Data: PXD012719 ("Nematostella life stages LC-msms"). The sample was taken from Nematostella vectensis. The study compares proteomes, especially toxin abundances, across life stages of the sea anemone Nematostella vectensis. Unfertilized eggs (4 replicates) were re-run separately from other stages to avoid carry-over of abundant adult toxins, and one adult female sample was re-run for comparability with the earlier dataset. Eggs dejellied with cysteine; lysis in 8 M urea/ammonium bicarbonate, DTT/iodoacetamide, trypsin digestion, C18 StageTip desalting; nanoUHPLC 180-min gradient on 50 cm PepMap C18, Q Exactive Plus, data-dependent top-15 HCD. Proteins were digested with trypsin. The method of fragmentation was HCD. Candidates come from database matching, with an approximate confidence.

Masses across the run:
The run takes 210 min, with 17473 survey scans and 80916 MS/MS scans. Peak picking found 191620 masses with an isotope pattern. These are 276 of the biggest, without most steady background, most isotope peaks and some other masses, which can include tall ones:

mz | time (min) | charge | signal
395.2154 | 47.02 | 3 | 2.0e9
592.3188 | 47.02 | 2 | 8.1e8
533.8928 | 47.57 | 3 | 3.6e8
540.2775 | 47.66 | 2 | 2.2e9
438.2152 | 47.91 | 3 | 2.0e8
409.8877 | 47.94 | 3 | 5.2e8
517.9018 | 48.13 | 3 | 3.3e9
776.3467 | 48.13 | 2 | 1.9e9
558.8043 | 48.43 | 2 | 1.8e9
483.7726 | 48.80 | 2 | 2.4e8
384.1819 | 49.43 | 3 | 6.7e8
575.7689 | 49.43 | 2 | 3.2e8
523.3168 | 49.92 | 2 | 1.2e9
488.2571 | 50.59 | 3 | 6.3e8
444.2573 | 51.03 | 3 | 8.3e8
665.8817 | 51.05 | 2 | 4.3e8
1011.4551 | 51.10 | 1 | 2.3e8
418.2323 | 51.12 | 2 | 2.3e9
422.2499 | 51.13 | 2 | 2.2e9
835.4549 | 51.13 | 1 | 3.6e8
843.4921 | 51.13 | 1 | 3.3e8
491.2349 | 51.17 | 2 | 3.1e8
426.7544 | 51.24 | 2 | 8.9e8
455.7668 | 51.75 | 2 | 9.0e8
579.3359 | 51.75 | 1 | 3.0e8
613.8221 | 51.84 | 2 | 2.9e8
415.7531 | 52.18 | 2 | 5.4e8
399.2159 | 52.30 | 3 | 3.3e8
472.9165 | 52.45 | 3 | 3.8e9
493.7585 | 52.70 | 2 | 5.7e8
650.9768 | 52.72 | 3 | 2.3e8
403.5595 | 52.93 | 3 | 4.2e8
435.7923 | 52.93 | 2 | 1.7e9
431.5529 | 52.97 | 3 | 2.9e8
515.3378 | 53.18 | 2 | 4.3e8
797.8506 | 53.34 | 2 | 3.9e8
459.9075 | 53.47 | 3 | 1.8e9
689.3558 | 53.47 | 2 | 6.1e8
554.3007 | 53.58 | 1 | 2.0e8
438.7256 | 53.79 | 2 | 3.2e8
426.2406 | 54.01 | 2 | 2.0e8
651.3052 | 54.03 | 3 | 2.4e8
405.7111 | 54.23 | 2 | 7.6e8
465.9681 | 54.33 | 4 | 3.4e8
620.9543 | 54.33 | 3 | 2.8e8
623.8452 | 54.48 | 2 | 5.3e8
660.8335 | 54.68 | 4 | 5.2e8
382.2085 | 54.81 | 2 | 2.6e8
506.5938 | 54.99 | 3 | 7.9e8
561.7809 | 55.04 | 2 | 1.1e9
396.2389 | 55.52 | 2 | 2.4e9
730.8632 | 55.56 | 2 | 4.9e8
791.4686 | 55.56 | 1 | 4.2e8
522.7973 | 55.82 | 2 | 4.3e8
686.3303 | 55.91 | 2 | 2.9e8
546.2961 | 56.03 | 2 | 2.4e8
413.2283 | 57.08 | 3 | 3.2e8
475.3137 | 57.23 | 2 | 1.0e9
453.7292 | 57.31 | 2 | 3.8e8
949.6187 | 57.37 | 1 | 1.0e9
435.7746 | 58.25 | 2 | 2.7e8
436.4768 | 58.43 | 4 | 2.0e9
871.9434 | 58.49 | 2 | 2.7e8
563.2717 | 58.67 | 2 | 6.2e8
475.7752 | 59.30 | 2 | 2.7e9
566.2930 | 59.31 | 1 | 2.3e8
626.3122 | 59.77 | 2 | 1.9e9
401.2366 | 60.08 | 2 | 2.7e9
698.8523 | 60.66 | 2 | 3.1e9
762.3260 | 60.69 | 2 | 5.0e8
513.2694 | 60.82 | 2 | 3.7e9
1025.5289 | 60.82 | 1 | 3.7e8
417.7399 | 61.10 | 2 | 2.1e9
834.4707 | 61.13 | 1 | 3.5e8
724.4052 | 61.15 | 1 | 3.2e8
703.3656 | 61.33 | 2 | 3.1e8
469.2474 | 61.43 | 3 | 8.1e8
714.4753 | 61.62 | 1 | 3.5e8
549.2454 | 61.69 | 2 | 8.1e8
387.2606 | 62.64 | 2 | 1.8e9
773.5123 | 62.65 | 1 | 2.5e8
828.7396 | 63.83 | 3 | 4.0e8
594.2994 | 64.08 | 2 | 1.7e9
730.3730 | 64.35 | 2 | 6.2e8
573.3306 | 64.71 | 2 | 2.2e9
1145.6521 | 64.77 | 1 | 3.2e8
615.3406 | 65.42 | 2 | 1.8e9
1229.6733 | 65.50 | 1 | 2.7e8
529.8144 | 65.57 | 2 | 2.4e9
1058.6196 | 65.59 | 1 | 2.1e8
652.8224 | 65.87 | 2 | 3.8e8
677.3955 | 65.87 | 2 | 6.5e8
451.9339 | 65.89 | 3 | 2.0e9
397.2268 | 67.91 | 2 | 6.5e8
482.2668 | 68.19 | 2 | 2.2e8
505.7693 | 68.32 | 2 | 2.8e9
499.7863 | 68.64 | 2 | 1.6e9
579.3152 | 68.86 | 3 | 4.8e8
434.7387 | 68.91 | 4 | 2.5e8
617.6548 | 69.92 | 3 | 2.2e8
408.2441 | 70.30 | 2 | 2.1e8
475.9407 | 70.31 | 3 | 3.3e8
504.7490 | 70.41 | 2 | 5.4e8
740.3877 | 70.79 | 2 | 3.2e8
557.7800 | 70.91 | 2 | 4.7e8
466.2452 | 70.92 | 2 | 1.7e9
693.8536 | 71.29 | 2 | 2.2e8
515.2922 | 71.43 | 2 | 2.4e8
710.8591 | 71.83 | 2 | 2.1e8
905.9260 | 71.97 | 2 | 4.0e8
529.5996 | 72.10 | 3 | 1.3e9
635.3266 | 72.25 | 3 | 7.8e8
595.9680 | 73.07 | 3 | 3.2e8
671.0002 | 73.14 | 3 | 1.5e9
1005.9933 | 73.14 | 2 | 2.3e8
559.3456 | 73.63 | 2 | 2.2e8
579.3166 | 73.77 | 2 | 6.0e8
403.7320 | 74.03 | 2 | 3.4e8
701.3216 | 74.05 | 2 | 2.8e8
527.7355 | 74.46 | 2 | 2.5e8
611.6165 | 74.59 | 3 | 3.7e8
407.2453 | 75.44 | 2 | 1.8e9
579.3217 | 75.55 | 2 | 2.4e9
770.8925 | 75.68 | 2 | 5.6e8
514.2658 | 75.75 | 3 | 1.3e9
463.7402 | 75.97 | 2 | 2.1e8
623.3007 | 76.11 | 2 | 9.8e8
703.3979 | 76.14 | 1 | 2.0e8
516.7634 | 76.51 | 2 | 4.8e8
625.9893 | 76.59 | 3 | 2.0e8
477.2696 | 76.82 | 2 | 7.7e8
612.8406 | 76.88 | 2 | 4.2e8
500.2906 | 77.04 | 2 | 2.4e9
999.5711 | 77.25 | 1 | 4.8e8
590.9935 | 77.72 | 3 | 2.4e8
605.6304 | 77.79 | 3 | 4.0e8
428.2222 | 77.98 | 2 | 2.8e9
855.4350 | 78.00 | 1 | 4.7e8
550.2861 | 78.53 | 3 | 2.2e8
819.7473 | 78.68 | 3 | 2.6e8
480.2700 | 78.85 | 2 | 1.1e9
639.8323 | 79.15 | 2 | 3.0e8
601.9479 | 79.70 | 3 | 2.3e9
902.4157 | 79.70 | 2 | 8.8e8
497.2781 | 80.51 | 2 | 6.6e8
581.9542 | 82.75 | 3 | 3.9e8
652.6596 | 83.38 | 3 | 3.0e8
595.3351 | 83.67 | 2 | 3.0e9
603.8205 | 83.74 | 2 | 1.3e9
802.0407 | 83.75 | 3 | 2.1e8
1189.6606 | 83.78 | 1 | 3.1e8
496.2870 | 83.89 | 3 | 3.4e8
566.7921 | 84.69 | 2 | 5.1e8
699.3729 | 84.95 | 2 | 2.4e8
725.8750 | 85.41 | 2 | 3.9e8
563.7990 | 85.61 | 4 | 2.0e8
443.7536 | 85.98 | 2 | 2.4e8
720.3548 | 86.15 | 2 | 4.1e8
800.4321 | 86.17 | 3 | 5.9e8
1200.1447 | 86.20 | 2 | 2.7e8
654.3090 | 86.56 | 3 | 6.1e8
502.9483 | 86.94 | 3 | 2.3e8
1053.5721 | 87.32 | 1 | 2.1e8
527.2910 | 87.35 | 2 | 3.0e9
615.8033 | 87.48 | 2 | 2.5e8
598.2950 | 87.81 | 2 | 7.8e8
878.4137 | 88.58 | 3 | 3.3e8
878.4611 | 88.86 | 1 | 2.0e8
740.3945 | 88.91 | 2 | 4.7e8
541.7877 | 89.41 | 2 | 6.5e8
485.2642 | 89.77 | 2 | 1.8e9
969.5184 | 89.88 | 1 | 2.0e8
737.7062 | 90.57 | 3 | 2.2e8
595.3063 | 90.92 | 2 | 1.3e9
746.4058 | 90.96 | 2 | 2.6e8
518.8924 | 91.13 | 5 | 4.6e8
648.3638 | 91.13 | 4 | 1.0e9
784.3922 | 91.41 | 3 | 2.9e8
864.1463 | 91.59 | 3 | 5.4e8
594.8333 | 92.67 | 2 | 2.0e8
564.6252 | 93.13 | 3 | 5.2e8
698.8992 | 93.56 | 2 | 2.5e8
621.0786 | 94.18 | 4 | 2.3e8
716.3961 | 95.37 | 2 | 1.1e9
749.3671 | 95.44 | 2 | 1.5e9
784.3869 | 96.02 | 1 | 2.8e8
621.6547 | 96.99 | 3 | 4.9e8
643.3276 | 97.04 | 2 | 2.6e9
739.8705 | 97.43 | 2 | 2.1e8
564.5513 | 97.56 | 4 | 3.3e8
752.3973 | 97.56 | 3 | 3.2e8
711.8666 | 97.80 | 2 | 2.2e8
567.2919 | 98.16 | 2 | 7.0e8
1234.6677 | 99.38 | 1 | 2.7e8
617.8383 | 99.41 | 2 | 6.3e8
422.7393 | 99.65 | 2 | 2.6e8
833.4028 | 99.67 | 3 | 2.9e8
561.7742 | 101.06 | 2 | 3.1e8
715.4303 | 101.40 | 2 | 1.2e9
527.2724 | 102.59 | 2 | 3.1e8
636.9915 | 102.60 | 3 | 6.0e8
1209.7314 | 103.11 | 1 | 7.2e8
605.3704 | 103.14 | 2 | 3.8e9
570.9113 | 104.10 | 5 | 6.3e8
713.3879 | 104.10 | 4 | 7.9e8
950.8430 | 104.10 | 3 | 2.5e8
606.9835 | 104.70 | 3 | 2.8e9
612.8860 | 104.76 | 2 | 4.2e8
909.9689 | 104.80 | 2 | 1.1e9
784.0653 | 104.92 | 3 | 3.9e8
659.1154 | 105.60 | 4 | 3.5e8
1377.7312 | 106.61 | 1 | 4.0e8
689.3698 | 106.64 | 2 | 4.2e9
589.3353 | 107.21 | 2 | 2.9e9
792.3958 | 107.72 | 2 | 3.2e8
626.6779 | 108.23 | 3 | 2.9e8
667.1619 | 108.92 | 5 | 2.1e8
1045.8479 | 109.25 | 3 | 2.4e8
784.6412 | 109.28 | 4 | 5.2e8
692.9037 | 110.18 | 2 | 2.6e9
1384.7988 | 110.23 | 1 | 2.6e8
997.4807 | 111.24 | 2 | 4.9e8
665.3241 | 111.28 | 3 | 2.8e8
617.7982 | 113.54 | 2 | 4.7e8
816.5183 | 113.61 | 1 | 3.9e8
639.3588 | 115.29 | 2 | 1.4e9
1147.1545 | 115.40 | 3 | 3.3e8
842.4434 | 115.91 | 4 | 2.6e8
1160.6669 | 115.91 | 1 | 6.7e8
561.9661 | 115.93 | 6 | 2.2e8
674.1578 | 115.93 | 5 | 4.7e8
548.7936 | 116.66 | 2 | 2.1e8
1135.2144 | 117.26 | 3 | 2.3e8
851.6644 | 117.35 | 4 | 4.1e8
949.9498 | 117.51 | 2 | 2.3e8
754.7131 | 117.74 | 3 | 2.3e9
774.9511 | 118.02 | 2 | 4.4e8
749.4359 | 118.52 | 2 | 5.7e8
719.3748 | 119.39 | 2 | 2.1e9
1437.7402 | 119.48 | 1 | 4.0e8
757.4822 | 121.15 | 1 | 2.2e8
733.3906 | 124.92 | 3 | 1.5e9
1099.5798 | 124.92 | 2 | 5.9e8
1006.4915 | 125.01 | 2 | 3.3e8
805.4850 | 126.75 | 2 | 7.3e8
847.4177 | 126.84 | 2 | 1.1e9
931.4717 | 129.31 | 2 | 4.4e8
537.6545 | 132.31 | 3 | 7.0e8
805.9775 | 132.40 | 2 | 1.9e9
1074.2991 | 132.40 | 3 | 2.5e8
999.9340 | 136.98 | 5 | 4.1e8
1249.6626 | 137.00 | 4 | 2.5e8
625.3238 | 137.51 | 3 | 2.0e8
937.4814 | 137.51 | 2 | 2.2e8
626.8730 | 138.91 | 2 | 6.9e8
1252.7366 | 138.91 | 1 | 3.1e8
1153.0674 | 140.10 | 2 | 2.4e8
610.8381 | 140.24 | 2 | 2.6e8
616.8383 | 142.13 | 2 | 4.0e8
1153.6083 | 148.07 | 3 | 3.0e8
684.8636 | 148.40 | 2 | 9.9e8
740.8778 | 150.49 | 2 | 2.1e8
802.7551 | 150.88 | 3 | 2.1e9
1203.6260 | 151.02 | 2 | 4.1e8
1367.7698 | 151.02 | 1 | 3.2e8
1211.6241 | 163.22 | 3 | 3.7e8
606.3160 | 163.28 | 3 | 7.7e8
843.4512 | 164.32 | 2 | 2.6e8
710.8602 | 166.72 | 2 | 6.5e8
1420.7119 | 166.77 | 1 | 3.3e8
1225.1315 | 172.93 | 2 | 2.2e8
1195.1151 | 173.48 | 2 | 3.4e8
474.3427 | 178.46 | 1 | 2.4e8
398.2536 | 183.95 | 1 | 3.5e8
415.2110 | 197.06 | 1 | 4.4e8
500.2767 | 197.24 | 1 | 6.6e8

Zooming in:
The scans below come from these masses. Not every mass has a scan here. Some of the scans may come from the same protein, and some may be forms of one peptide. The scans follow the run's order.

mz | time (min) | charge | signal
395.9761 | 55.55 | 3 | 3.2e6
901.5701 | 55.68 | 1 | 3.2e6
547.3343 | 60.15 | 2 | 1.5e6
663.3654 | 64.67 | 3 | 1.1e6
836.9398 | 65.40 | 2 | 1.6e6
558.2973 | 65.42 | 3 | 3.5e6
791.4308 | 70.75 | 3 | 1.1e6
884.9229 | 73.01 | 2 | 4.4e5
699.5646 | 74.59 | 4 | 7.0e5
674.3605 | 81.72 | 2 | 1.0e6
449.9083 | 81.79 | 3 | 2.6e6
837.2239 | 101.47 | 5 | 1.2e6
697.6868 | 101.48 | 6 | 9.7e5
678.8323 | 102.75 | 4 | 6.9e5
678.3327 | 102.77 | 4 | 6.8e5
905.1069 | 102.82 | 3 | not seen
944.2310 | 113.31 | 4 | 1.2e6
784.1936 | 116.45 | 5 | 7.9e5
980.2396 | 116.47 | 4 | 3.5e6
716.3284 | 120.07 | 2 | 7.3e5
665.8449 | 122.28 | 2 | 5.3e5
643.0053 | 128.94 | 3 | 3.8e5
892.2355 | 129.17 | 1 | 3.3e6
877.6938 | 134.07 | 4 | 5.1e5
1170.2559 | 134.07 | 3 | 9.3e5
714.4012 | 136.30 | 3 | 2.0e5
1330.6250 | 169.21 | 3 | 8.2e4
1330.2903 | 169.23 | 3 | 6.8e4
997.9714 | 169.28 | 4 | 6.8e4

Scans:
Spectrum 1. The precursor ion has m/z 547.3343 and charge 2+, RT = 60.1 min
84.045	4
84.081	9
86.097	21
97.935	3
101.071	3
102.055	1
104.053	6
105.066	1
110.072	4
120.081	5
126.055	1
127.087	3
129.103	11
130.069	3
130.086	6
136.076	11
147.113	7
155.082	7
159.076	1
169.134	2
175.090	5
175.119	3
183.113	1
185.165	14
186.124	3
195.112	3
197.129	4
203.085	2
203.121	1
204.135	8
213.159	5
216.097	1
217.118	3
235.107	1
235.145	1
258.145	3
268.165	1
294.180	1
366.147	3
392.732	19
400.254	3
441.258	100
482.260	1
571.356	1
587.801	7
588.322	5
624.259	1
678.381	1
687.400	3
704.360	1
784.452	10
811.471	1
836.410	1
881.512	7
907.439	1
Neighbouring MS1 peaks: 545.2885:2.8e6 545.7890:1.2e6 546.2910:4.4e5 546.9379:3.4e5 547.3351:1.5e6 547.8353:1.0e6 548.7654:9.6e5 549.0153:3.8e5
Possible peptides:
1) IVPPVSTPVGK, probability 0.99
Assignments: immonium K-NH3 at 84.081, immonium L/I at 86.097, y1-H2O at 129.103, y1-NH3 at 130.086, y1 at 147.113, internal VP-CO at 169.134, a2 at 185.165, y2-H2O at 186.124, internal PP at 195.112, internal VP at 197.129, y2 at 204.135, b2 at 213.159, internal VPP at 294.180, y8++ at 392.732, y4 at 400.254, y9++ at 441.258, internal PPVST at 482.260, y7 at 687.400, y8 at 784.452, y9 at 881.512

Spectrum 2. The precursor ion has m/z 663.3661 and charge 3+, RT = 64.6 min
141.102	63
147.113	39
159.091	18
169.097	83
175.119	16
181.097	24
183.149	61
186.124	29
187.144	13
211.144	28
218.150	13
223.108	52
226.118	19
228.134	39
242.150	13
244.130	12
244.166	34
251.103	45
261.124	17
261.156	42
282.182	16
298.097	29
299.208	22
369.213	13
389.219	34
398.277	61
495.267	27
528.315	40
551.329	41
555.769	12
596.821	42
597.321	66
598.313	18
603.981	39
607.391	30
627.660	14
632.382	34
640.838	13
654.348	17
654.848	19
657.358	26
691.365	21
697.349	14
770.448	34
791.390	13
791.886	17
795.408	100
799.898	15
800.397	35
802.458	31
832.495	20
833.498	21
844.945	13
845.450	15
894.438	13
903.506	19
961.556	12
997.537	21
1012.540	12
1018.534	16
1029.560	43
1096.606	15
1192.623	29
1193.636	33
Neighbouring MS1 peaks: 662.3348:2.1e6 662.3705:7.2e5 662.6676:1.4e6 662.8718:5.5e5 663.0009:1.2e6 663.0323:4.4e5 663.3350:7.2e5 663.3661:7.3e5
Possible peptides:
1) LGKVPVSC[Carbamidomethyl]KDTPGFIVNR picked at isotope +1, probability 0.90
Assignments: b3-H2O++ at 141.102, y1 at 175.119, b3-NH3 at 282.182, b3 at 299.208, b4 at 398.277, prec-NH3+++ at 657.358, y12++ at 697.349, y14++ at 795.408, y7 at 802.458, y15++ at 844.945, y15++ iso1 at 845.450, y8 at 903.506, y9 at 1018.534

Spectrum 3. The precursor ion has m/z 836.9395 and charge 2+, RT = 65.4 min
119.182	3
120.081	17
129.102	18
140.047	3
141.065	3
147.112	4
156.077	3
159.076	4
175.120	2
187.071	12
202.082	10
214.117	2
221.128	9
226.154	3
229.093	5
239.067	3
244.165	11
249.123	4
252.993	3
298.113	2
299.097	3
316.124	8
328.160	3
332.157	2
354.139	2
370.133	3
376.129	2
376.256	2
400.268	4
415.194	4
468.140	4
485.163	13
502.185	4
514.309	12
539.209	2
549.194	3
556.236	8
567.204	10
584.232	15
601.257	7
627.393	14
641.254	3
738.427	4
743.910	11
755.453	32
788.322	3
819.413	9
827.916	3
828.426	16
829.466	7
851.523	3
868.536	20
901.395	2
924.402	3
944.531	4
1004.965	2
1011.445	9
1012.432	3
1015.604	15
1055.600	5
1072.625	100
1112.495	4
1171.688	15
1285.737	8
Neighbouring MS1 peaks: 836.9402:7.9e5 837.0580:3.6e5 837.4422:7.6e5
Possible peptides:
1) GESNNVGFIQLNRPK, probability 0.99
Assignments: immonium F at 120.081, y1-H2O at 129.102, y1 at 147.112, a2 at 159.076, b2 at 187.071, internal SN at 202.082, internal NV at 214.117, y2-H2O at 226.154, internal NN at 229.093, y2 at 244.165, internal SNN-H2O at 298.113, internal SNN at 316.124, internal NNV at 328.160, b4-H2O at 370.133, y3 at 400.268, internal SNNV at 415.194, b5-NH3 at 485.163, b5 at 502.185, y4 at 514.309, b6-NH3 at 584.232, b6 at 601.257, y5 at 627.393, b7-NH3 at 641.254, y6-NH3 at 738.427, y13++ at 743.910, y6 at 755.453, b8-NH3 at 788.322, prec-NH3++ at 828.426, y7 at 868.536, y8 at 1015.604, y9-NH3 at 1055.600, y9 at 1072.625, y10 at 1171.688, y11 at 1285.737

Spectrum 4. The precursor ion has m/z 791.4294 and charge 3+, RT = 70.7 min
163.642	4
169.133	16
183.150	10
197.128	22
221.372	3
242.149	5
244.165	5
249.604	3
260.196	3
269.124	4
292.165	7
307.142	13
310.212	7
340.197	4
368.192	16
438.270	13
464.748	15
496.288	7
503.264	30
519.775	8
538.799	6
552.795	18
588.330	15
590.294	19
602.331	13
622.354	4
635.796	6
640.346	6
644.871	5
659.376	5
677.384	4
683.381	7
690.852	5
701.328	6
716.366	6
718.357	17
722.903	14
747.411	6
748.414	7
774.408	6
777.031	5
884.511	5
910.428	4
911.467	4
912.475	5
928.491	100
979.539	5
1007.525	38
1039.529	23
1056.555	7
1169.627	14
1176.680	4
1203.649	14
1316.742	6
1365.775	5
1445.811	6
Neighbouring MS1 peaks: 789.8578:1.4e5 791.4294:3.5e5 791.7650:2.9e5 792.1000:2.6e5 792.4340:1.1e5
Possible peptides:
1) YKGYKPGGGVPVIQPIQSPVC[Carbamidomethyl]K, probability 0.75
2) something unlisted, probability 0.25
Assignments: internal VP-CO at 169.133, internal VP at 197.128, internal IQ at 242.149, internal PGGG at 269.124, b2 at 292.165, y2 at 307.142, internal PVI at 310.212, internal KPGG at 340.197, internal PGGGV at 368.192, internal PVIQ at 438.270, y8++ at 464.748, y4 at 503.264, y9-H2O++ at 519.775, b11++ at 552.795, y5 at 590.294, b12++ at 602.331, internal PIQSPV at 622.354, b5 at 640.346, y12++ at 683.381, y6-NH3 at 701.328, y6 at 718.357, b14++ at 722.903, y8-NH3 at 911.467, y8 at 928.491, a10 at 979.539, b10 at 1007.525, y9-NH3 at 1039.529, y9 at 1056.555, y10 at 1169.627, b12 at 1203.649, b13 at 1316.742, y12 at 1365.775

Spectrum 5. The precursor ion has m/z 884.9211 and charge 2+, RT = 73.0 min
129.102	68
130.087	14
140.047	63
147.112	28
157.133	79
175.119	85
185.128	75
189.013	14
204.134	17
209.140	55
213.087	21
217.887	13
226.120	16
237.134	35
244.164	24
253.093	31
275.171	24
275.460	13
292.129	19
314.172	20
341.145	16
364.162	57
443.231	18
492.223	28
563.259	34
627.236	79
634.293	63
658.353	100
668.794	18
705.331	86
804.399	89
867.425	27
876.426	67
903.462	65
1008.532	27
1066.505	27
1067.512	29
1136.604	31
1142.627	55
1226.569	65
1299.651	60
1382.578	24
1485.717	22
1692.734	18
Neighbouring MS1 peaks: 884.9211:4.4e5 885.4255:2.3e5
Possible peptides:
1) AIETQC[Carbamidomethyl]YVVAAAQC[Carbamidomethyl]GK, probability 0.99
Assignments: y1-H2O at 129.102, y1-NH3 at 130.087, y1 at 147.112, a2 at 157.133, b2 at 185.128, y2 at 204.134, b3 at 314.172, y3 at 364.162, y4 at 492.223, y5 at 563.259, y6 at 634.293, y7 at 705.331, y8 at 804.399, y9 at 903.462, y11 at 1226.569

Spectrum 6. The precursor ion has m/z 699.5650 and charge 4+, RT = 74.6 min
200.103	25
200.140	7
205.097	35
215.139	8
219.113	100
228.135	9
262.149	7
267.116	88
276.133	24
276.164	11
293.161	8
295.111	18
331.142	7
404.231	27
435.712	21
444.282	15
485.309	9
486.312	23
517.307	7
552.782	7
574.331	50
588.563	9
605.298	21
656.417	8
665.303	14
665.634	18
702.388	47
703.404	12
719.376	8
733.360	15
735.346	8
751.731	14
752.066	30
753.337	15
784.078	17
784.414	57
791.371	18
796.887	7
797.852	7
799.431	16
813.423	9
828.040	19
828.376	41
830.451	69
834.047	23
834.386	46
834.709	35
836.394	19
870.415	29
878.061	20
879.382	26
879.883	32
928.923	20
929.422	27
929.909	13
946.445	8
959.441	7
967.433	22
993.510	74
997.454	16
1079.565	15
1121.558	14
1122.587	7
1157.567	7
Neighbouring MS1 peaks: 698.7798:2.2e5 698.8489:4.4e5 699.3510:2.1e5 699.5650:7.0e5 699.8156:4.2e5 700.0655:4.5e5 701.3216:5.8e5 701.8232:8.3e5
Possible peptides:
1) YMELYTHVYNYC[Carbamidomethyl]TSVHQQSQSR picked at isotope +1, probability 0.99
Assignments: y2 at 262.149, a2 at 267.116, b2 at 295.111, y7++ at 435.712, y5 at 605.298, y16+++ at 665.303, y16+++ iso1 at 665.634, y6 at 733.360, y18+++ at 753.337, y13++ at 797.852, y20+++ at 834.047, y20+++ iso1 at 834.386, y7 at 870.415, y14++ at 879.382, y14++ iso1 at 879.883, y15++ at 928.923, y15++ iso1 at 929.422, y16++ at 997.454, y10 at 1157.567

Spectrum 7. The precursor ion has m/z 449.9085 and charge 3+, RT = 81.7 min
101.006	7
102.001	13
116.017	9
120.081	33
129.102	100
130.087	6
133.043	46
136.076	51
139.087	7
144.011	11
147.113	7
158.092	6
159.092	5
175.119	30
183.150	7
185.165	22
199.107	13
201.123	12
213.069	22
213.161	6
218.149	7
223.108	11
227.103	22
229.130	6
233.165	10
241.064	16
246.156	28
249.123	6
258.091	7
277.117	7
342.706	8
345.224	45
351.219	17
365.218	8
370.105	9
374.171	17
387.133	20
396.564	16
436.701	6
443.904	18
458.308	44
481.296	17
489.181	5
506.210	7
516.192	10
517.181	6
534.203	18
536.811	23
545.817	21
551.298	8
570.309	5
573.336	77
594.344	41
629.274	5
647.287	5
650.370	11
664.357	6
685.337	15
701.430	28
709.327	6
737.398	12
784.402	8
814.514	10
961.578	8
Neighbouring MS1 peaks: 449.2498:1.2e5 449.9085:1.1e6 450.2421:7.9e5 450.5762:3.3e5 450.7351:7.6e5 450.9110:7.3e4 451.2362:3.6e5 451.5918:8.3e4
Possible peptides:
1) C[Carbamidomethyl]PEFIKDLVAR, probability 0.99
Assignments: immonium F at 120.081, a1 at 133.043, y1-NH3 at 158.092, y1 at 175.119, internal LV-CO at 185.165, internal PE-CO at 199.107, internal LV at 213.161, internal PE at 227.103, y2-NH3 at 229.130, y2 at 246.156, internal EF-CO at 249.123, b2 at 258.091, internal EF at 277.117, y6-NH3++ at 342.706, y3 at 345.224, y6++ at 351.219, internal PEF at 374.171, b3 at 387.133, y10+++ at 396.564, b7-H2O++ at 436.701, prec-H2O+++ at 443.904, y4 at 458.308, y8++ at 481.296, a4 at 506.210, b4-H2O at 516.192, b4 at 534.203, y9-H2O++ at 536.811, y9++ at 545.817, y5 at 573.336, y10++ at 594.344, b5-H2O at 629.274, b5 at 647.287, y6 at 701.430, y7 at 814.514, y8 at 961.578

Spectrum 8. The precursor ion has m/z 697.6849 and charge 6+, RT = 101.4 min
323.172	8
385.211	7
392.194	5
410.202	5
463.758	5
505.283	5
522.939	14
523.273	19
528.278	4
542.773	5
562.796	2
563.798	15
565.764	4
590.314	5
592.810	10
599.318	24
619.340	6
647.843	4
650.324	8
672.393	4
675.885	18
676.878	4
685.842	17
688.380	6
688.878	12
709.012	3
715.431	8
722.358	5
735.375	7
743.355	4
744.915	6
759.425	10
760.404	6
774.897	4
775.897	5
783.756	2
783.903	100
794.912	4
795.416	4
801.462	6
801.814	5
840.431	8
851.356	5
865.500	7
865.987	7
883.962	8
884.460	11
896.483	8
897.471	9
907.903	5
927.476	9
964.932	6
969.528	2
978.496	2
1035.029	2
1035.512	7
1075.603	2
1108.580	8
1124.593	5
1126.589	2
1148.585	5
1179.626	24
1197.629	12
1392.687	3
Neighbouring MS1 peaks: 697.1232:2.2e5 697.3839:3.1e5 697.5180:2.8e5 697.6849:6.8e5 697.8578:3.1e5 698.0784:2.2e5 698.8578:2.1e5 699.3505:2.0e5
Possible peptides:
1) HKLFTALDEAAPPQC[Carbamidomethyl]IFATN[Deamidated]TSSIPVADISSVTNRHDR, probability 0.65
2) HKLFTALDEAAPPQC[Carbamidomethyl]IFATNTSSIPVADISSVTNRHDR picked at isotope +1, probability 0.10
3) HKLFTALDEAAPPQ[Deamidated]C[Carbamidomethyl]IFATNTSSIPVADISSVTNRHDR, probability 0.05
4) something unlisted, probability 0.20
Assignments under the best match: internal PPQ at 323.172, internal SSIP at 385.211, b8++ at 463.758, y14+++ at 522.939, y14+++ iso1 at 523.273, b9++ at 528.278, b10++ at 563.798, b11-H2O++ at 590.314, y10++ at 592.810, b11++ at 599.318, b12++ at 647.843, y11++ at 650.324, y12++ at 685.842, y13++ at 735.375, internal PPQC[Carbamidomethyl]IF at 743.355, b14++ at 760.404, y14-H2O++ at 774.897, y14++ at 783.903, y16++ at 883.962, y16++ iso1 at 884.460, y7 at 897.471, y17++ at 927.476, y19++ at 1035.512, b10-H2O at 1108.580, b10 at 1126.589, b11-H2O at 1179.626, b11 at 1197.629

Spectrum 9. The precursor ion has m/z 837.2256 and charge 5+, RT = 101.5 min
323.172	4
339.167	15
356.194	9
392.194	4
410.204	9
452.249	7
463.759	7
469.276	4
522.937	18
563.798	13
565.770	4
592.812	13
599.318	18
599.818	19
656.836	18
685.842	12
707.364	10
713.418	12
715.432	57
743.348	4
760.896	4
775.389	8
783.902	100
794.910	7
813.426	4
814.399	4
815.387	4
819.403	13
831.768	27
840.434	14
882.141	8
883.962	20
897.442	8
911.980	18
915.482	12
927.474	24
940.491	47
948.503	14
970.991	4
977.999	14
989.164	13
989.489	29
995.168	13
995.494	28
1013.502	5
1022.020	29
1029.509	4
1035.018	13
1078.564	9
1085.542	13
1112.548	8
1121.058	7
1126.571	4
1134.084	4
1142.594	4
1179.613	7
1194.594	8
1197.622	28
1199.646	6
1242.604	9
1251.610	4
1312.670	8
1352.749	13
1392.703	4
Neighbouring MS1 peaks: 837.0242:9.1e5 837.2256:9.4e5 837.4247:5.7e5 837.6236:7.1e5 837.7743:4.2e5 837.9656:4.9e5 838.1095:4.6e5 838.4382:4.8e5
Possible peptides:
1) HKLFTALDEAAPPQC[Carbamidomethyl]IFATNTSSIPVADISSVTNRHDR picked at isotope +2, probability 0.70
2) HKLFTALDEAAPPQ[Deamidated]C[Carbamidomethyl]IFATNTSSIPVADISSVTNRHDR picked at isotope +1, probability 0.15
The 1 Da shift has two readings: isotope or deamidation.
Assignments under the best match: internal PPQ at 323.172, b8++ at 463.759, y14+++ at 522.937, b10++ at 563.798, y10++ at 592.812, b11++ at 599.318, b11++ iso1 at 599.818, y12++ at 685.842, y14-NH3++ at 775.389, y14++ at 783.902, y15++ at 840.434, y16++ at 883.962, y17++ at 927.474, y18++ at 977.999, y27+++ at 995.168, y27+++ iso1 at 995.494, y19++ at 1035.018, y20++ at 1085.542, y21-NH3++ at 1112.548, y21++ at 1121.058, b10 at 1126.571, b11-H2O at 1179.613, y22++ at 1194.594, b11 at 1197.622, b23-NH3++ at 1242.604

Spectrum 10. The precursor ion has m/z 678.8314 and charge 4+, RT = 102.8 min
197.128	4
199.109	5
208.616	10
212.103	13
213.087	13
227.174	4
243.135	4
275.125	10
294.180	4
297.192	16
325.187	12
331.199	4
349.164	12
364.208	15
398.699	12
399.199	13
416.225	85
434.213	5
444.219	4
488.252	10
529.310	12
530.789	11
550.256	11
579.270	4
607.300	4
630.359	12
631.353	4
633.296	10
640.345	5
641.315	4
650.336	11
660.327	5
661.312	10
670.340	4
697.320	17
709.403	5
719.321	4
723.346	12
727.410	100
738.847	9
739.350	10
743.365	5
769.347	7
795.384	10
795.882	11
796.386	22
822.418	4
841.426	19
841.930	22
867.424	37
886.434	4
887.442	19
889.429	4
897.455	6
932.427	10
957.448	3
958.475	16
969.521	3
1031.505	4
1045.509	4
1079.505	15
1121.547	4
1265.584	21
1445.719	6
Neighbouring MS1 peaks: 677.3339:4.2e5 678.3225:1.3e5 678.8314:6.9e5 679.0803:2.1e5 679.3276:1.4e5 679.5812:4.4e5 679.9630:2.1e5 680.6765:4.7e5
Possible peptides:
1) HHQFFVAPDWPGGIYAC[Carbamidomethyl]PTIPGSR picked at isotope +2, probability 0.99
Assignments: internal PT at 199.109, y4++ at 208.616, internal PGG at 212.103, internal PD at 213.087, b2 at 275.125, internal PGGI at 325.187, b5++ at 349.164, y7++ at 364.208, b6++ at 398.699, y4-NH3 at 399.199, y4 at 416.225, b7++ at 434.213, y8++ at 444.219, internal PGGIY at 488.252, y5 at 529.310, b4 at 550.256, y6 at 630.359, b10++ at 633.296, b5 at 697.320, y7-H2O at 709.403, y7 at 727.410, b13++ at 738.847, b13++ iso1 at 739.350, b14++ at 795.384, b14++ iso1 at 795.882, b6 at 796.386, b7 at 867.424, y8 at 887.442, y9 at 958.475, b9 at 1079.505, y10 at 1121.547, b10 at 1265.584, y14 at 1445.719

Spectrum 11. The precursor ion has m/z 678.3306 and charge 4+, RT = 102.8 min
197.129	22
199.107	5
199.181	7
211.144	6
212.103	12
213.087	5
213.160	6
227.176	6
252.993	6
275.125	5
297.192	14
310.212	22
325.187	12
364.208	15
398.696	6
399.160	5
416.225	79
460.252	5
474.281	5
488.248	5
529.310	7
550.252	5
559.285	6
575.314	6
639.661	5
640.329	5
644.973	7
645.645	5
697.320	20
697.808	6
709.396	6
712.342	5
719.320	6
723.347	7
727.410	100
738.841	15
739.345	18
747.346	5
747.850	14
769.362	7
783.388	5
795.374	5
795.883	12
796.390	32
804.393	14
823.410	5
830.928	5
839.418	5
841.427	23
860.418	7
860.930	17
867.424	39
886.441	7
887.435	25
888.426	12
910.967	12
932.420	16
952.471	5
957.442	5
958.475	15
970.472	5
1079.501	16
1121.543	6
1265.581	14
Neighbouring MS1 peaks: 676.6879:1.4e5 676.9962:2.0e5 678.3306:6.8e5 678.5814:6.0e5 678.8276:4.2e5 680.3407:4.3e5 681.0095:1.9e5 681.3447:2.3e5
Possible peptides:
1) HHQFFVAPDWPGGIYAC[Carbamidomethyl]PTIPGSR, probability 0.99
Assignments: internal PT at 199.107, internal IP at 211.144, internal PGG at 212.103, internal PD at 213.087, b2 at 275.125, internal PGGI at 325.187, y7++ at 364.208, b6++ at 398.696, y4 at 416.225, internal PGGIY at 488.248, y5 at 529.310, b4 at 550.252, internal PGGIYA at 559.285, b5 at 697.320, y7-H2O at 709.396, y7 at 727.410, b13++ at 738.841, b13++ iso1 at 739.345, b6 at 796.390, b7 at 867.424, y8 at 887.435, y9 at 958.475, b9 at 1079.501, y10 at 1121.543, b10 at 1265.581

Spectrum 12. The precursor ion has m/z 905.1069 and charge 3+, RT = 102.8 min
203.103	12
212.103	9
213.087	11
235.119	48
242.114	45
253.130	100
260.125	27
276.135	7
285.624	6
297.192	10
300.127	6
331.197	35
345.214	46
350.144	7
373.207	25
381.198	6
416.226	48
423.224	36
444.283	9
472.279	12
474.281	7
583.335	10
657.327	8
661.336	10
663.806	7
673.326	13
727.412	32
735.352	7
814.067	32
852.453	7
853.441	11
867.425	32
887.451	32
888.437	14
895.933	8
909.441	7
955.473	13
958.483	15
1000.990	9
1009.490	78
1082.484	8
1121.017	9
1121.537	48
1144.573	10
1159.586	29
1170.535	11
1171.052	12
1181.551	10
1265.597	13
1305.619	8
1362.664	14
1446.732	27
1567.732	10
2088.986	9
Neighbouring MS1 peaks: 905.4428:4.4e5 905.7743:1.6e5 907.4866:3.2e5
Possible peptides:
1) HHQFFVAPDWPGGIYAC[Carbamidomethyl]PTIPGSR picked at isotope +3, probability 0.90
Assignments: internal PGG at 212.103, internal PGS at 242.114, y4 at 416.226, y7 at 727.412, b7 at 867.425, y8 at 887.451, y9 at 958.483, b19-H2O++ at 1082.484, y10 at 1121.537, b10 at 1265.597, b11 at 1362.664

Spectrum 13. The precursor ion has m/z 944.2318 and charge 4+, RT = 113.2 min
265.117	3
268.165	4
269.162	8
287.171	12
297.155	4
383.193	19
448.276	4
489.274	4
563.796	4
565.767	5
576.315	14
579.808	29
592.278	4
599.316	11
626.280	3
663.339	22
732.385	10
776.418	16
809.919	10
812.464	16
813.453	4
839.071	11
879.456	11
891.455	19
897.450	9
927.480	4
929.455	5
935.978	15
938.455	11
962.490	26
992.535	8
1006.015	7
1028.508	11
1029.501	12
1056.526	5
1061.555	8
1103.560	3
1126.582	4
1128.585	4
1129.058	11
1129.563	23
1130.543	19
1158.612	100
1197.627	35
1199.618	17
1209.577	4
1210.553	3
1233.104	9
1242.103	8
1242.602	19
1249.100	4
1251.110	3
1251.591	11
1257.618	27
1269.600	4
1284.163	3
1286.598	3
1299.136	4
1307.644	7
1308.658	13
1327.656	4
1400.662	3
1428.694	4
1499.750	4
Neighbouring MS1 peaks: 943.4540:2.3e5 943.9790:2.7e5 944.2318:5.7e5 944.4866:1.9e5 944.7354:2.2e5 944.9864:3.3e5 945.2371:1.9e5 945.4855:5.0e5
Possible peptides:
1) HKLFTALDEAAPPQC[Carbamidomethyl]IFATNTSSIPVADISSVTNR picked at isotope +2, probability 0.90
Assignments: internal PVA at 268.165, internal PVAD at 383.193, y4 at 489.274, b10++ at 563.796, y5 at 576.315, y11++ at 579.808, b11++ at 599.316, y6 at 663.339, y7 at 776.418, y8 at 891.455, y9 at 962.490, b18++ at 1006.015, b19++ at 1056.526, y10 at 1061.555, b10 at 1126.582, y11 at 1158.612, b11 at 1197.627, b23-H2O++ at 1242.103, b23-NH3++ at 1242.602, b23++ at 1251.110, b24-NH3++ at 1299.136, b24++ at 1307.644

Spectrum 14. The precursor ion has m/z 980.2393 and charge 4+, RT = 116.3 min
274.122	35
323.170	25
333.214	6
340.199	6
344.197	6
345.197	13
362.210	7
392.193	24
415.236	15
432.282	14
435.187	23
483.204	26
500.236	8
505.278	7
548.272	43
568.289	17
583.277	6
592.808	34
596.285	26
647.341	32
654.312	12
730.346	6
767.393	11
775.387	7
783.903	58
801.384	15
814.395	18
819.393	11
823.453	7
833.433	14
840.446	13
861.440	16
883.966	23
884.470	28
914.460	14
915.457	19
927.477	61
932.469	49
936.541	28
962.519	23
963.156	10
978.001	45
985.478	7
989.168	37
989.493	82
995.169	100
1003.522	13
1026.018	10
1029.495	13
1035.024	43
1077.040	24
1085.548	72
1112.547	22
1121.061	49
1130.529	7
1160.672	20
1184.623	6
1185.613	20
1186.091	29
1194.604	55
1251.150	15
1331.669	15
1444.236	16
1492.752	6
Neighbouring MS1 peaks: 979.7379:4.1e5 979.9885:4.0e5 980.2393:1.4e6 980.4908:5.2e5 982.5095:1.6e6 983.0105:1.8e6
Possible peptides:
1) LFTALDEAAPPQC[Carbamidomethyl]IFATNTSSIPVADISSVTNRHDR picked at isotope +3, probability 0.80
2) LFTALDEAAPPQ[Deamidated]C[Carbamidomethyl]IFATNTSSIPVADISSVTNRHDR picked at isotope +2, probability 0.10
The 1 Da shift has two readings: isotope or deamidation.
Assignments under the best match: internal C[Carbamidomethyl]I at 274.122, internal PPQ at 323.170, b3-H2O at 344.197, b3 at 362.210, b4-H2O at 415.236, internal PPQC[Carbamidomethyl] at 483.204, y10++ at 592.808, internal PPQC[Carbamidomethyl]I at 596.285, y14-NH3++ at 775.387, y14++ at 783.903, y15++ at 840.446, b8 at 861.440, y16++ at 883.966, y16++ iso1 at 884.470, b9-H2O at 914.460, b9-H2O iso1 at 915.457, y17++ at 927.477, b9 at 932.469, y18++ at 978.001, y27+++ at 995.169, y19-H2O++ at 1026.018, y19++ at 1035.024, y20-NH3++ at 1077.040, y20++ at 1085.548, y21-NH3++ at 1112.547, y21++ at 1121.061, y10 at 1184.623, y22-H2O++ at 1185.613, y22-NH3++ at 1186.091, y22++ at 1194.604, y23++ at 1251.150

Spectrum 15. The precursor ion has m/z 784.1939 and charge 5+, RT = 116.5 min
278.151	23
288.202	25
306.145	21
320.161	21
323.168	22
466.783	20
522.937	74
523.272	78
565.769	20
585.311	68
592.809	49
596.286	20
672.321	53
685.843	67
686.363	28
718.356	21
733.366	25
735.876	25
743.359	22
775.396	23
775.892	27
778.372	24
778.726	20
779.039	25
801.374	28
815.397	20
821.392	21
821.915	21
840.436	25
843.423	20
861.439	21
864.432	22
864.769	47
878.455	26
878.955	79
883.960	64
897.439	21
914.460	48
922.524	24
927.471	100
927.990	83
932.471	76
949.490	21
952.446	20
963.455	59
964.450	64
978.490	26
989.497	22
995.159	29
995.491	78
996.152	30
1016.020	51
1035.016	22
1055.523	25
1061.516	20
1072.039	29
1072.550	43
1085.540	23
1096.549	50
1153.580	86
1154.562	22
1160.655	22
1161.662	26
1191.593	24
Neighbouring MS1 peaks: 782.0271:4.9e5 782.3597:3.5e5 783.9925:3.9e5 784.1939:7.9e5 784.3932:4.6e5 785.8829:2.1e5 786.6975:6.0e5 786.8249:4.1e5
Possible peptides:
1) LFTALDEAAPPQC[Carbamidomethyl]IFATNTSSIPVADISSVTNRHDR picked at isotope +2, probability 0.90
Assignments: internal FTA at 320.161, internal PPQ at 323.168, y14+++ at 522.937, y14+++ iso1 at 523.272, y10++ at 592.809, internal PPQC[Carbamidomethyl]I at 596.286, y12++ at 685.843, y14-NH3++ at 775.396, y14-NH3++ iso1 at 775.892, y15++ at 840.436, b8-H2O at 843.423, b8 at 861.439, y16++ at 883.960, b9-H2O at 914.460, y17++ at 927.471, b9 at 932.471, y27+++ at 995.159, y27+++ iso1 at 995.491, y19++ at 1035.016, y20++ at 1085.540

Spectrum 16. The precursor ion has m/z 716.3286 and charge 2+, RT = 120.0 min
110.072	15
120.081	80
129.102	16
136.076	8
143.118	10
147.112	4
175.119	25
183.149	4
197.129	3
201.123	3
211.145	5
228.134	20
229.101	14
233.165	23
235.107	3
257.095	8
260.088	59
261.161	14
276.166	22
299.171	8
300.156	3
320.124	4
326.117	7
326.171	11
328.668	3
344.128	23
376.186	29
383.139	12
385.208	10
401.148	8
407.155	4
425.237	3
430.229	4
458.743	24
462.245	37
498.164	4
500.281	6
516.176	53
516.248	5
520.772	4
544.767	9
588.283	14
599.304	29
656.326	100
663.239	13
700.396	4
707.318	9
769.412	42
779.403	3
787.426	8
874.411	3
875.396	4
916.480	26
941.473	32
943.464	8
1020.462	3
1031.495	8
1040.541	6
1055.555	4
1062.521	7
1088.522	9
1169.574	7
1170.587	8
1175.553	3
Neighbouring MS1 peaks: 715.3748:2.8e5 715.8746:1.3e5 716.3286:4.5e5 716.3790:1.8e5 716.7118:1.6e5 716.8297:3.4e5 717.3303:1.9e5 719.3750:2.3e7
Possible peptides:
1) C[Pyro-carbamidomethyl]LSGDFLGHWTR, probability 0.75
2) something unlisted, probability 0.25
Assignments: immonium H at 110.072, immonium F at 120.081, y1 at 175.119, internal LS at 201.123, a2 at 229.101, internal FL-CO at 233.165, b2 at 257.095, internal SGD at 260.088, internal FL at 261.161, y2 at 276.166, internal GDF at 320.124, b3-H2O at 326.117, b3 at 344.128, internal DFL at 376.186, b4-H2O at 383.139, y6++ at 385.208, b4 at 401.148, internal SGDF at 407.155, y7++ at 458.743, y3 at 462.245, b5-H2O at 498.164, b5 at 516.176, y9++ at 544.767, y10++ at 588.283, y4 at 599.304, y5 at 656.326, b6 at 663.239, prec-H2O++ at 707.318, y6 at 769.412, y7 at 916.480, y8 at 1031.495, y9 at 1088.522, y10 at 1175.553

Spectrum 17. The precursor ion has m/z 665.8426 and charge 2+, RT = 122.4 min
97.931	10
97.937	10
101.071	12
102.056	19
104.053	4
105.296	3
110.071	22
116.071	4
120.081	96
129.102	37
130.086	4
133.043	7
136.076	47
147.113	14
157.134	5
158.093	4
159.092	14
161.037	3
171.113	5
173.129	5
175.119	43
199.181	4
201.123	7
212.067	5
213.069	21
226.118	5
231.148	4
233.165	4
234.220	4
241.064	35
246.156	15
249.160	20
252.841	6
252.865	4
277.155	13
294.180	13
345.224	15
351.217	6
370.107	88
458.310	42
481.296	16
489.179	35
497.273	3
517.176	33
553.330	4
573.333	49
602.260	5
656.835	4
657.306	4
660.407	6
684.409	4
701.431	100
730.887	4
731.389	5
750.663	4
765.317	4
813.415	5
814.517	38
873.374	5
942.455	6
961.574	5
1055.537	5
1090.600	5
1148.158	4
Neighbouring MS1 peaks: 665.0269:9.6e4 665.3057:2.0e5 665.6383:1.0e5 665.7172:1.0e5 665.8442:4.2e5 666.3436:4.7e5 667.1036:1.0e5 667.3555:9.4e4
Compared with scan 7, this peptide measures about 17.03 Da lighter. Shared peaks include that scan's y3, y4, y5, y6, y6++, y7, y8 and y8++. Shifted by that mass: scan 7's b2 to 241.064, b3 to 370.107, b4 to 517.176.
Possible peptides:
1) C[Pyro-carbamidomethyl]PEFIKDLVAR, probability 0.75
2) something unlisted, probability 0.25
Assignments: immonium E at 102.056, immonium F at 120.081, y1-NH3 at 158.093, internal VA at 171.113, y1 at 175.119, a2 at 213.069, b2 at 241.064, y2 at 246.156, y3 at 345.224, y6++ at 351.217, b3 at 370.107, y4 at 458.310, y8++ at 481.296, a4 at 489.179, b4 at 517.176, y5 at 573.333, prec-H2O++ at 656.835, y6-NH3 at 684.409, y6 at 701.431, y7 at 814.517, b7 at 873.374, y8 at 961.574

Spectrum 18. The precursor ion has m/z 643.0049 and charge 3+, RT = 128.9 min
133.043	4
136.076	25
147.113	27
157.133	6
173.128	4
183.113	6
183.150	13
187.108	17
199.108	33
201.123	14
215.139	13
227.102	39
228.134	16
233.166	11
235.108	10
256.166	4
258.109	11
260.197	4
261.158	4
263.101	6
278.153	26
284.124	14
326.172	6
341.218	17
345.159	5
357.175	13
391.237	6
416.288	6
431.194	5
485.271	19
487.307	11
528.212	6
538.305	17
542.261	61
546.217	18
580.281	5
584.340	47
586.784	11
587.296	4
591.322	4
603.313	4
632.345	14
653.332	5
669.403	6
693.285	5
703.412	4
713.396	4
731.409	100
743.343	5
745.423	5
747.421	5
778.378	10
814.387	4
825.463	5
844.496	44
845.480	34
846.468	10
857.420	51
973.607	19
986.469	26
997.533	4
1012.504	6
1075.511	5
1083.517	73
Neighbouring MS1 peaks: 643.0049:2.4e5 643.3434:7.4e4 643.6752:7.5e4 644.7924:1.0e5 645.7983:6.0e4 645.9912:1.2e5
Possible peptides:
1) KGAEVVFLPEGFDFLMK, probability 0.99
Assignments: y1 at 147.113, internal PE-CO at 199.108, internal PE at 227.102, internal FL-CO at 233.166, internal FD-CO at 235.108, internal GAE at 258.109, internal FL at 261.158, internal FD at 263.101, y2 at 278.153, internal PEG at 284.124, internal GAEV at 357.175, y3 at 391.237, internal PEGF at 431.194, b5 at 485.271, y4 at 538.305, y9++ at 542.261, internal PEGFD at 546.217, b6 at 584.340, y5 at 653.332, internal PEGFDF at 693.285, a7 at 703.412, b7-H2O at 713.396, b7 at 731.409, b8 at 844.496, y7 at 857.420, y8 at 986.469, y9 at 1083.517

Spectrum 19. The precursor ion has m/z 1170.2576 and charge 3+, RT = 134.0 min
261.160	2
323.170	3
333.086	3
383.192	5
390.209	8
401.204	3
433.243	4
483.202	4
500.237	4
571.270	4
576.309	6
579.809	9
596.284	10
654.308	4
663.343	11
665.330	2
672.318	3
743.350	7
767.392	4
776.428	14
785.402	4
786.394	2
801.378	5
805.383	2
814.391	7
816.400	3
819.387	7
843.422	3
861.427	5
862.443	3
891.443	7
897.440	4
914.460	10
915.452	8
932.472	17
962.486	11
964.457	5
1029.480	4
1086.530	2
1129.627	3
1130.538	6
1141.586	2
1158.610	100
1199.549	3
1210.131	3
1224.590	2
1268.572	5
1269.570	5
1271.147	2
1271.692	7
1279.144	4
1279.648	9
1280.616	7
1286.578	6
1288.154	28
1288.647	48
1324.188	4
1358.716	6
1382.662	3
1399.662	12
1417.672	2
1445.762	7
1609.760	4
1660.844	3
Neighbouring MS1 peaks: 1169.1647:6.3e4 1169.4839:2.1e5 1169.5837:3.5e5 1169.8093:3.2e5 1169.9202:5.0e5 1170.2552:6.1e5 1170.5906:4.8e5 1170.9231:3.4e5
Possible peptides:
1) LFTALDEAAPPQC[Carbamidomethyl]IFATNTSSIPVADISSVTNR picked at isotope +2, probability 0.90
Assignments: b2 at 261.160, y6-H2O++ at 323.170, internal PVAD at 383.192, y3 at 390.209, internal TALD at 401.204, b4 at 433.243, internal PPQC[Carbamidomethyl] at 483.202, y5 at 576.309, y11++ at 579.809, internal PPQC[Carbamidomethyl]I at 596.284, y6 at 663.343, internal PPQC[Carbamidomethyl]IF at 743.350, y7 at 776.428, b8-H2O at 843.422, b8 at 861.427, y8 at 891.443, b9-H2O at 914.460, b9 at 932.472, y9 at 962.486, y11-NH3 at 1141.586, y11 at 1158.610, y12 at 1271.692, y24-H2O++ at 1279.144, y24-NH3++ at 1279.648, y24++ at 1288.154, y24++ iso1 at 1288.647, y13 at 1358.716, y14 at 1445.762, y16 at 1660.844

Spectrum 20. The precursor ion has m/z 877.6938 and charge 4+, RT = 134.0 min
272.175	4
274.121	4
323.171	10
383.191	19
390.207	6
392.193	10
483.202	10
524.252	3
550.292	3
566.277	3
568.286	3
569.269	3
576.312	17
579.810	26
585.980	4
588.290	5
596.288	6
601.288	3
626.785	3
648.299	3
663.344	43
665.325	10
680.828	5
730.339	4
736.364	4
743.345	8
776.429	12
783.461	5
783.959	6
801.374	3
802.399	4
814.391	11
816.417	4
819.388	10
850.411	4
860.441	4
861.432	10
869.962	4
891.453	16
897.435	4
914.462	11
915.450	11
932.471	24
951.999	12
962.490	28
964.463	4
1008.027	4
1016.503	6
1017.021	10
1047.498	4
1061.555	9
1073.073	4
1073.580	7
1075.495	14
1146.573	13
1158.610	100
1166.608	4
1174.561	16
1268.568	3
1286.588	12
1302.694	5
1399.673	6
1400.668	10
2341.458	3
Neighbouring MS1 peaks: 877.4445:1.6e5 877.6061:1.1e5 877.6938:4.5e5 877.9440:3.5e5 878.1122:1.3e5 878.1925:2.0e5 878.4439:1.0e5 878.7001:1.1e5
Possible peptides:
1) LFTALDEAAPPQC[Carbamidomethyl]IFATNTSSIPVADISSVTNR picked at isotope +1, probability 0.85
2) something unlisted, probability 0.15
Assignments: internal C[Carbamidomethyl]I at 274.121, y6-H2O++ at 323.171, internal PVAD at 383.191, y3 at 390.207, internal PPQC[Carbamidomethyl] at 483.202, y5 at 576.312, y11++ at 579.810, internal PPQC[Carbamidomethyl]I at 596.288, y6 at 663.344, y7 at 776.429, b8 at 861.432, y8 at 891.453, b9-H2O at 914.462, b9 at 932.471, y9 at 962.490, y10 at 1061.555, y11 at 1158.610

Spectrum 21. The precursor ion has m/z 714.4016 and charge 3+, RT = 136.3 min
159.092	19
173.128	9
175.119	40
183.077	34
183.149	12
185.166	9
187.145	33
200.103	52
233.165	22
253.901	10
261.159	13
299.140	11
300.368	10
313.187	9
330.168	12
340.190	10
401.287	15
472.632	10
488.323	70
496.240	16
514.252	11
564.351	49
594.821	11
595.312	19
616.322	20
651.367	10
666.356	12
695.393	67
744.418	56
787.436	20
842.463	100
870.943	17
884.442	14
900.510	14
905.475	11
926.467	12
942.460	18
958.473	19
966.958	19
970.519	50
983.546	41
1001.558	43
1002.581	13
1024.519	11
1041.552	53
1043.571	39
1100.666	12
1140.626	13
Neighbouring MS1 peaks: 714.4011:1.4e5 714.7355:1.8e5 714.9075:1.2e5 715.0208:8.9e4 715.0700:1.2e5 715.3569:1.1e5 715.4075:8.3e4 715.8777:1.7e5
Possible peptides:
1) KFLVPSDLTVAQFMYIIR, probability 0.99
Assignments: y1 at 175.119, internal AQ at 200.103, internal FL-CO at 233.165, internal FL at 261.159, internal DLT at 330.168, y3 at 401.287, b4 at 488.323, internal PSDLT at 514.252, y4 at 564.351, y5 at 695.393, b7 at 787.436, y6 at 842.463, b8 at 900.510, y7 at 970.519, b9-H2O at 983.546, b9 at 1001.558, y8-NH3 at 1024.519, y8 at 1041.552, y9 at 1140.626

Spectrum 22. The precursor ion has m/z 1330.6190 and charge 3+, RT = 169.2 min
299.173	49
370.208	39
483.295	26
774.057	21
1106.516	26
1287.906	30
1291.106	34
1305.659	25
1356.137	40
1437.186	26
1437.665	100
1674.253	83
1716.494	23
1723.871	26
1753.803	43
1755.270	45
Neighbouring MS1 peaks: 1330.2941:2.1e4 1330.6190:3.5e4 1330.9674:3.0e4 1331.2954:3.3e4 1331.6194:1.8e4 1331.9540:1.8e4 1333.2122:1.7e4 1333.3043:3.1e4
Possible peptides:
1) ALNALC[Carbamidomethyl]N[Deamidated]DLMYELSDALDAFEADKNVGC[Carbamidomethyl]IVLTGC[Carbamidomethyl]GR, probability 0.20
2) ALNALC[Carbamidomethyl]NDLMYELSDALDAFEADKN[Deamidated]VGC[Carbamidomethyl]IVLTGC[Carbamidomethyl]GR, probability 0.15
3) something unlisted, probability 0.65
The peaks do not settle the modification site.
Assignments under the best match: b3 at 299.173, b4 at 370.208, b5 at 483.295, y24++ at 1291.106, y12 at 1305.659, y26++ at 1437.186, y30++ at 1674.253

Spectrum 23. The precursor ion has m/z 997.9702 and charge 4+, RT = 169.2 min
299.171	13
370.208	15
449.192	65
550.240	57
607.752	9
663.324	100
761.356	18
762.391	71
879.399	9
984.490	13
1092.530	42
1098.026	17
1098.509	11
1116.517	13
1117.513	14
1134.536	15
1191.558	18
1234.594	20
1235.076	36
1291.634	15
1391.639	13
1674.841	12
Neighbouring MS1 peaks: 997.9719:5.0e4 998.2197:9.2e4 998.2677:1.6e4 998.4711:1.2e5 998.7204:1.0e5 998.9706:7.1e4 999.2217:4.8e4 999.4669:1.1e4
Possible peptides:
1) ALNALC[Carbamidomethyl]NDLMYELSDALDAFEADKNVGC[Carbamidomethyl]IVLTGC[Carbamidomethyl]GR, probability 0.90
Assignments: b3 at 299.171, b4 at 370.208, y4 at 449.192, y5 at 550.240, y6 at 663.324, y7 at 762.391, y10 at 1092.530, y20++ at 1098.026, b10-H2O at 1098.509, b10 at 1116.517, b10 iso1 at 1117.513

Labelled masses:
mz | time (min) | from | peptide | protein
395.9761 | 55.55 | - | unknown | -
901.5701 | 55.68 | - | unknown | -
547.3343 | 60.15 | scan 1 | IVPPVSTPVGK | CN hydrolase domain-containing protein (A7RMU0)
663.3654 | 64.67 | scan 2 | LGKVPVSC[Carbamidomethyl]KDTPGFIVNR picked at isotope +1 | 3-hydroxyacyl-CoA dehydrogenase (A7RQC1)
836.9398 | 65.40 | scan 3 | GESNNVGFIQLNRPK | Enoyl-CoA hydratase, mitochondrial (A7S886)
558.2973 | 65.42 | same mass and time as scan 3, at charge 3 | GESNNVGFIQLNRPK | Enoyl-CoA hydratase, mitochondrial (A7S886)
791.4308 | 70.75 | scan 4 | YKGYKPGGGVPVIQPIQSPVC[Carbamidomethyl]K (uncertain) | -
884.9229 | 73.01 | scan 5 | AIETQC[Carbamidomethyl]YVVAAAQC[Carbamidomethyl]GK | CN hydrolase domain-containing protein (A7RMU0)
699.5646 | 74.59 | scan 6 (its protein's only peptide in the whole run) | YMELYTHVYNYC[Carbamidomethyl]TSVHQQSQSR picked at isotope +1 | Cullin-1 (A7SFF7) (rests on one peptide)
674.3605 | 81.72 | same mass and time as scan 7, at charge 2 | C[Carbamidomethyl]PEFIKDLVAR | 3-hydroxyacyl-CoA dehydrogenase (A7RQC1)
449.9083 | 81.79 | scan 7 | C[Carbamidomethyl]PEFIKDLVAR | 3-hydroxyacyl-CoA dehydrogenase (A7RQC1)
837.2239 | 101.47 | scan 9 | HKLFTALDEAAPPQC[Carbamidomethyl]IFATNTSSIPVADISSVTNRHDR picked at isotope +2 (uncertain) | 3-hydroxyacyl-CoA dehydrogenase (A7RQC1)
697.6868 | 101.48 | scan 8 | HKLFTALDEAAPPQC[Carbamidomethyl]IFATN[Deamidated]TSSIPVADISSVTNRHDR (uncertain) | 3-hydroxyacyl-CoA dehydrogenase (A7RQC1), if the peptide is right
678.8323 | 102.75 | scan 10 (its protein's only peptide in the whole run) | HHQFFVAPDWPGGIYAC[Carbamidomethyl]PTIPGSR picked at isotope +2 | sphinganine-1-phosphate aldolase (A7RKY4) (rests on one peptide)
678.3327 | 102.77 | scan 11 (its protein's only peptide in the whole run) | HHQFFVAPDWPGGIYAC[Carbamidomethyl]PTIPGSR | sphinganine-1-phosphate aldolase (A7RKY4) (rests on one peptide)
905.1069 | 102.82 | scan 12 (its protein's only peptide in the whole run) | HHQFFVAPDWPGGIYAC[Carbamidomethyl]PTIPGSR picked at isotope +3 | sphinganine-1-phosphate aldolase (A7RKY4) (rests on one peptide)
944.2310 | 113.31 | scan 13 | HKLFTALDEAAPPQC[Carbamidomethyl]IFATNTSSIPVADISSVTNR picked at isotope +2 | 3-hydroxyacyl-CoA dehydrogenase (A7RQC1)
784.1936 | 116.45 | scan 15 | LFTALDEAAPPQC[Carbamidomethyl]IFATNTSSIPVADISSVTNRHDR picked at isotope +2 | 3-hydroxyacyl-CoA dehydrogenase (A7RQC1)
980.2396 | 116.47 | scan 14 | LFTALDEAAPPQC[Carbamidomethyl]IFATNTSSIPVADISSVTNRHDR picked at isotope +3 (uncertain) | 3-hydroxyacyl-CoA dehydrogenase (A7RQC1)
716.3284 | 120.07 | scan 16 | C[Pyro-carbamidomethyl]LSGDFLGHWTR (uncertain) | Enoyl-CoA hydratase, mitochondrial (A7S886), if the peptide is right
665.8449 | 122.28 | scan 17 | C[Pyro-carbamidomethyl]PEFIKDLVAR (uncertain) | 3-hydroxyacyl-CoA dehydrogenase (A7RQC1), if the peptide is right
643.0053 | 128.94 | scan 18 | KGAEVVFLPEGFDFLMK | CN hydrolase domain-containing protein (A7RMU0)
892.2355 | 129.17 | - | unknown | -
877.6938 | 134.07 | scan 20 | LFTALDEAAPPQC[Carbamidomethyl]IFATNTSSIPVADISSVTNR picked at isotope +1 | 3-hydroxyacyl-CoA dehydrogenase (A7RQC1)
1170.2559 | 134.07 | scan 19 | LFTALDEAAPPQC[Carbamidomethyl]IFATNTSSIPVADISSVTNR picked at isotope +2 | 3-hydroxyacyl-CoA dehydrogenase (A7RQC1)
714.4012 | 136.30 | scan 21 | KFLVPSDLTVAQFMYIIR | Gamma-aminobutyric acid receptor-associated protein-like 2 (A7RRA1)
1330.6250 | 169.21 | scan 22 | ALNALC[Carbamidomethyl]N[Deamidated]DLMYELSDALDAFEADKNVGC[Carbamidomethyl]IVLTGC[Carbamidomethyl]GR (only a guess) | Enoyl-CoA hydratase, mitochondrial (A7S886), if the peptide is right
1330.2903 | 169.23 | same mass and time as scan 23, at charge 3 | ALNALC[Carbamidomethyl]NDLMYELSDALDAFEADKNVGC[Carbamidomethyl]IVLTGC[Carbamidomethyl]GR | Enoyl-CoA hydratase, mitochondrial (A7S886)
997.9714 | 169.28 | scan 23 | ALNALC[Carbamidomethyl]NDLMYELSDALDAFEADKNVGC[Carbamidomethyl]IVLTGC[Carbamidomethyl]GR | Enoyl-CoA hydratase, mitochondrial (A7S886)

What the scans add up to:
- Scans 1, 5 and 18: 3 peptides of CN hydrolase domain-containing protein (NEMVEDRAFT_v1g199437, A7RMU0). These scans cover residues 37-53, 145-155 and 204-219 of its 288 residues.
- Scans 2, 7, 9, 13, 14, 15, 19 and 20: 6 peptides of 3-hydroxyacyl-CoA dehydrogenase (NEMVEDRAFT_v1g200530, A7RQC1). These scans cover residues 144-181, 220-237 and 305-315 of its 335 residues. Scans 8 and 17 may belong here too.
- Scans 3 and 23: 2 peptides of Enoyl-CoA hydratase, mitochondrial (NEMVEDRAFT_v1g108550, A7S886). These scans cover residues 10-60 of its 258 residues. Scans 16 and 22 may belong here too.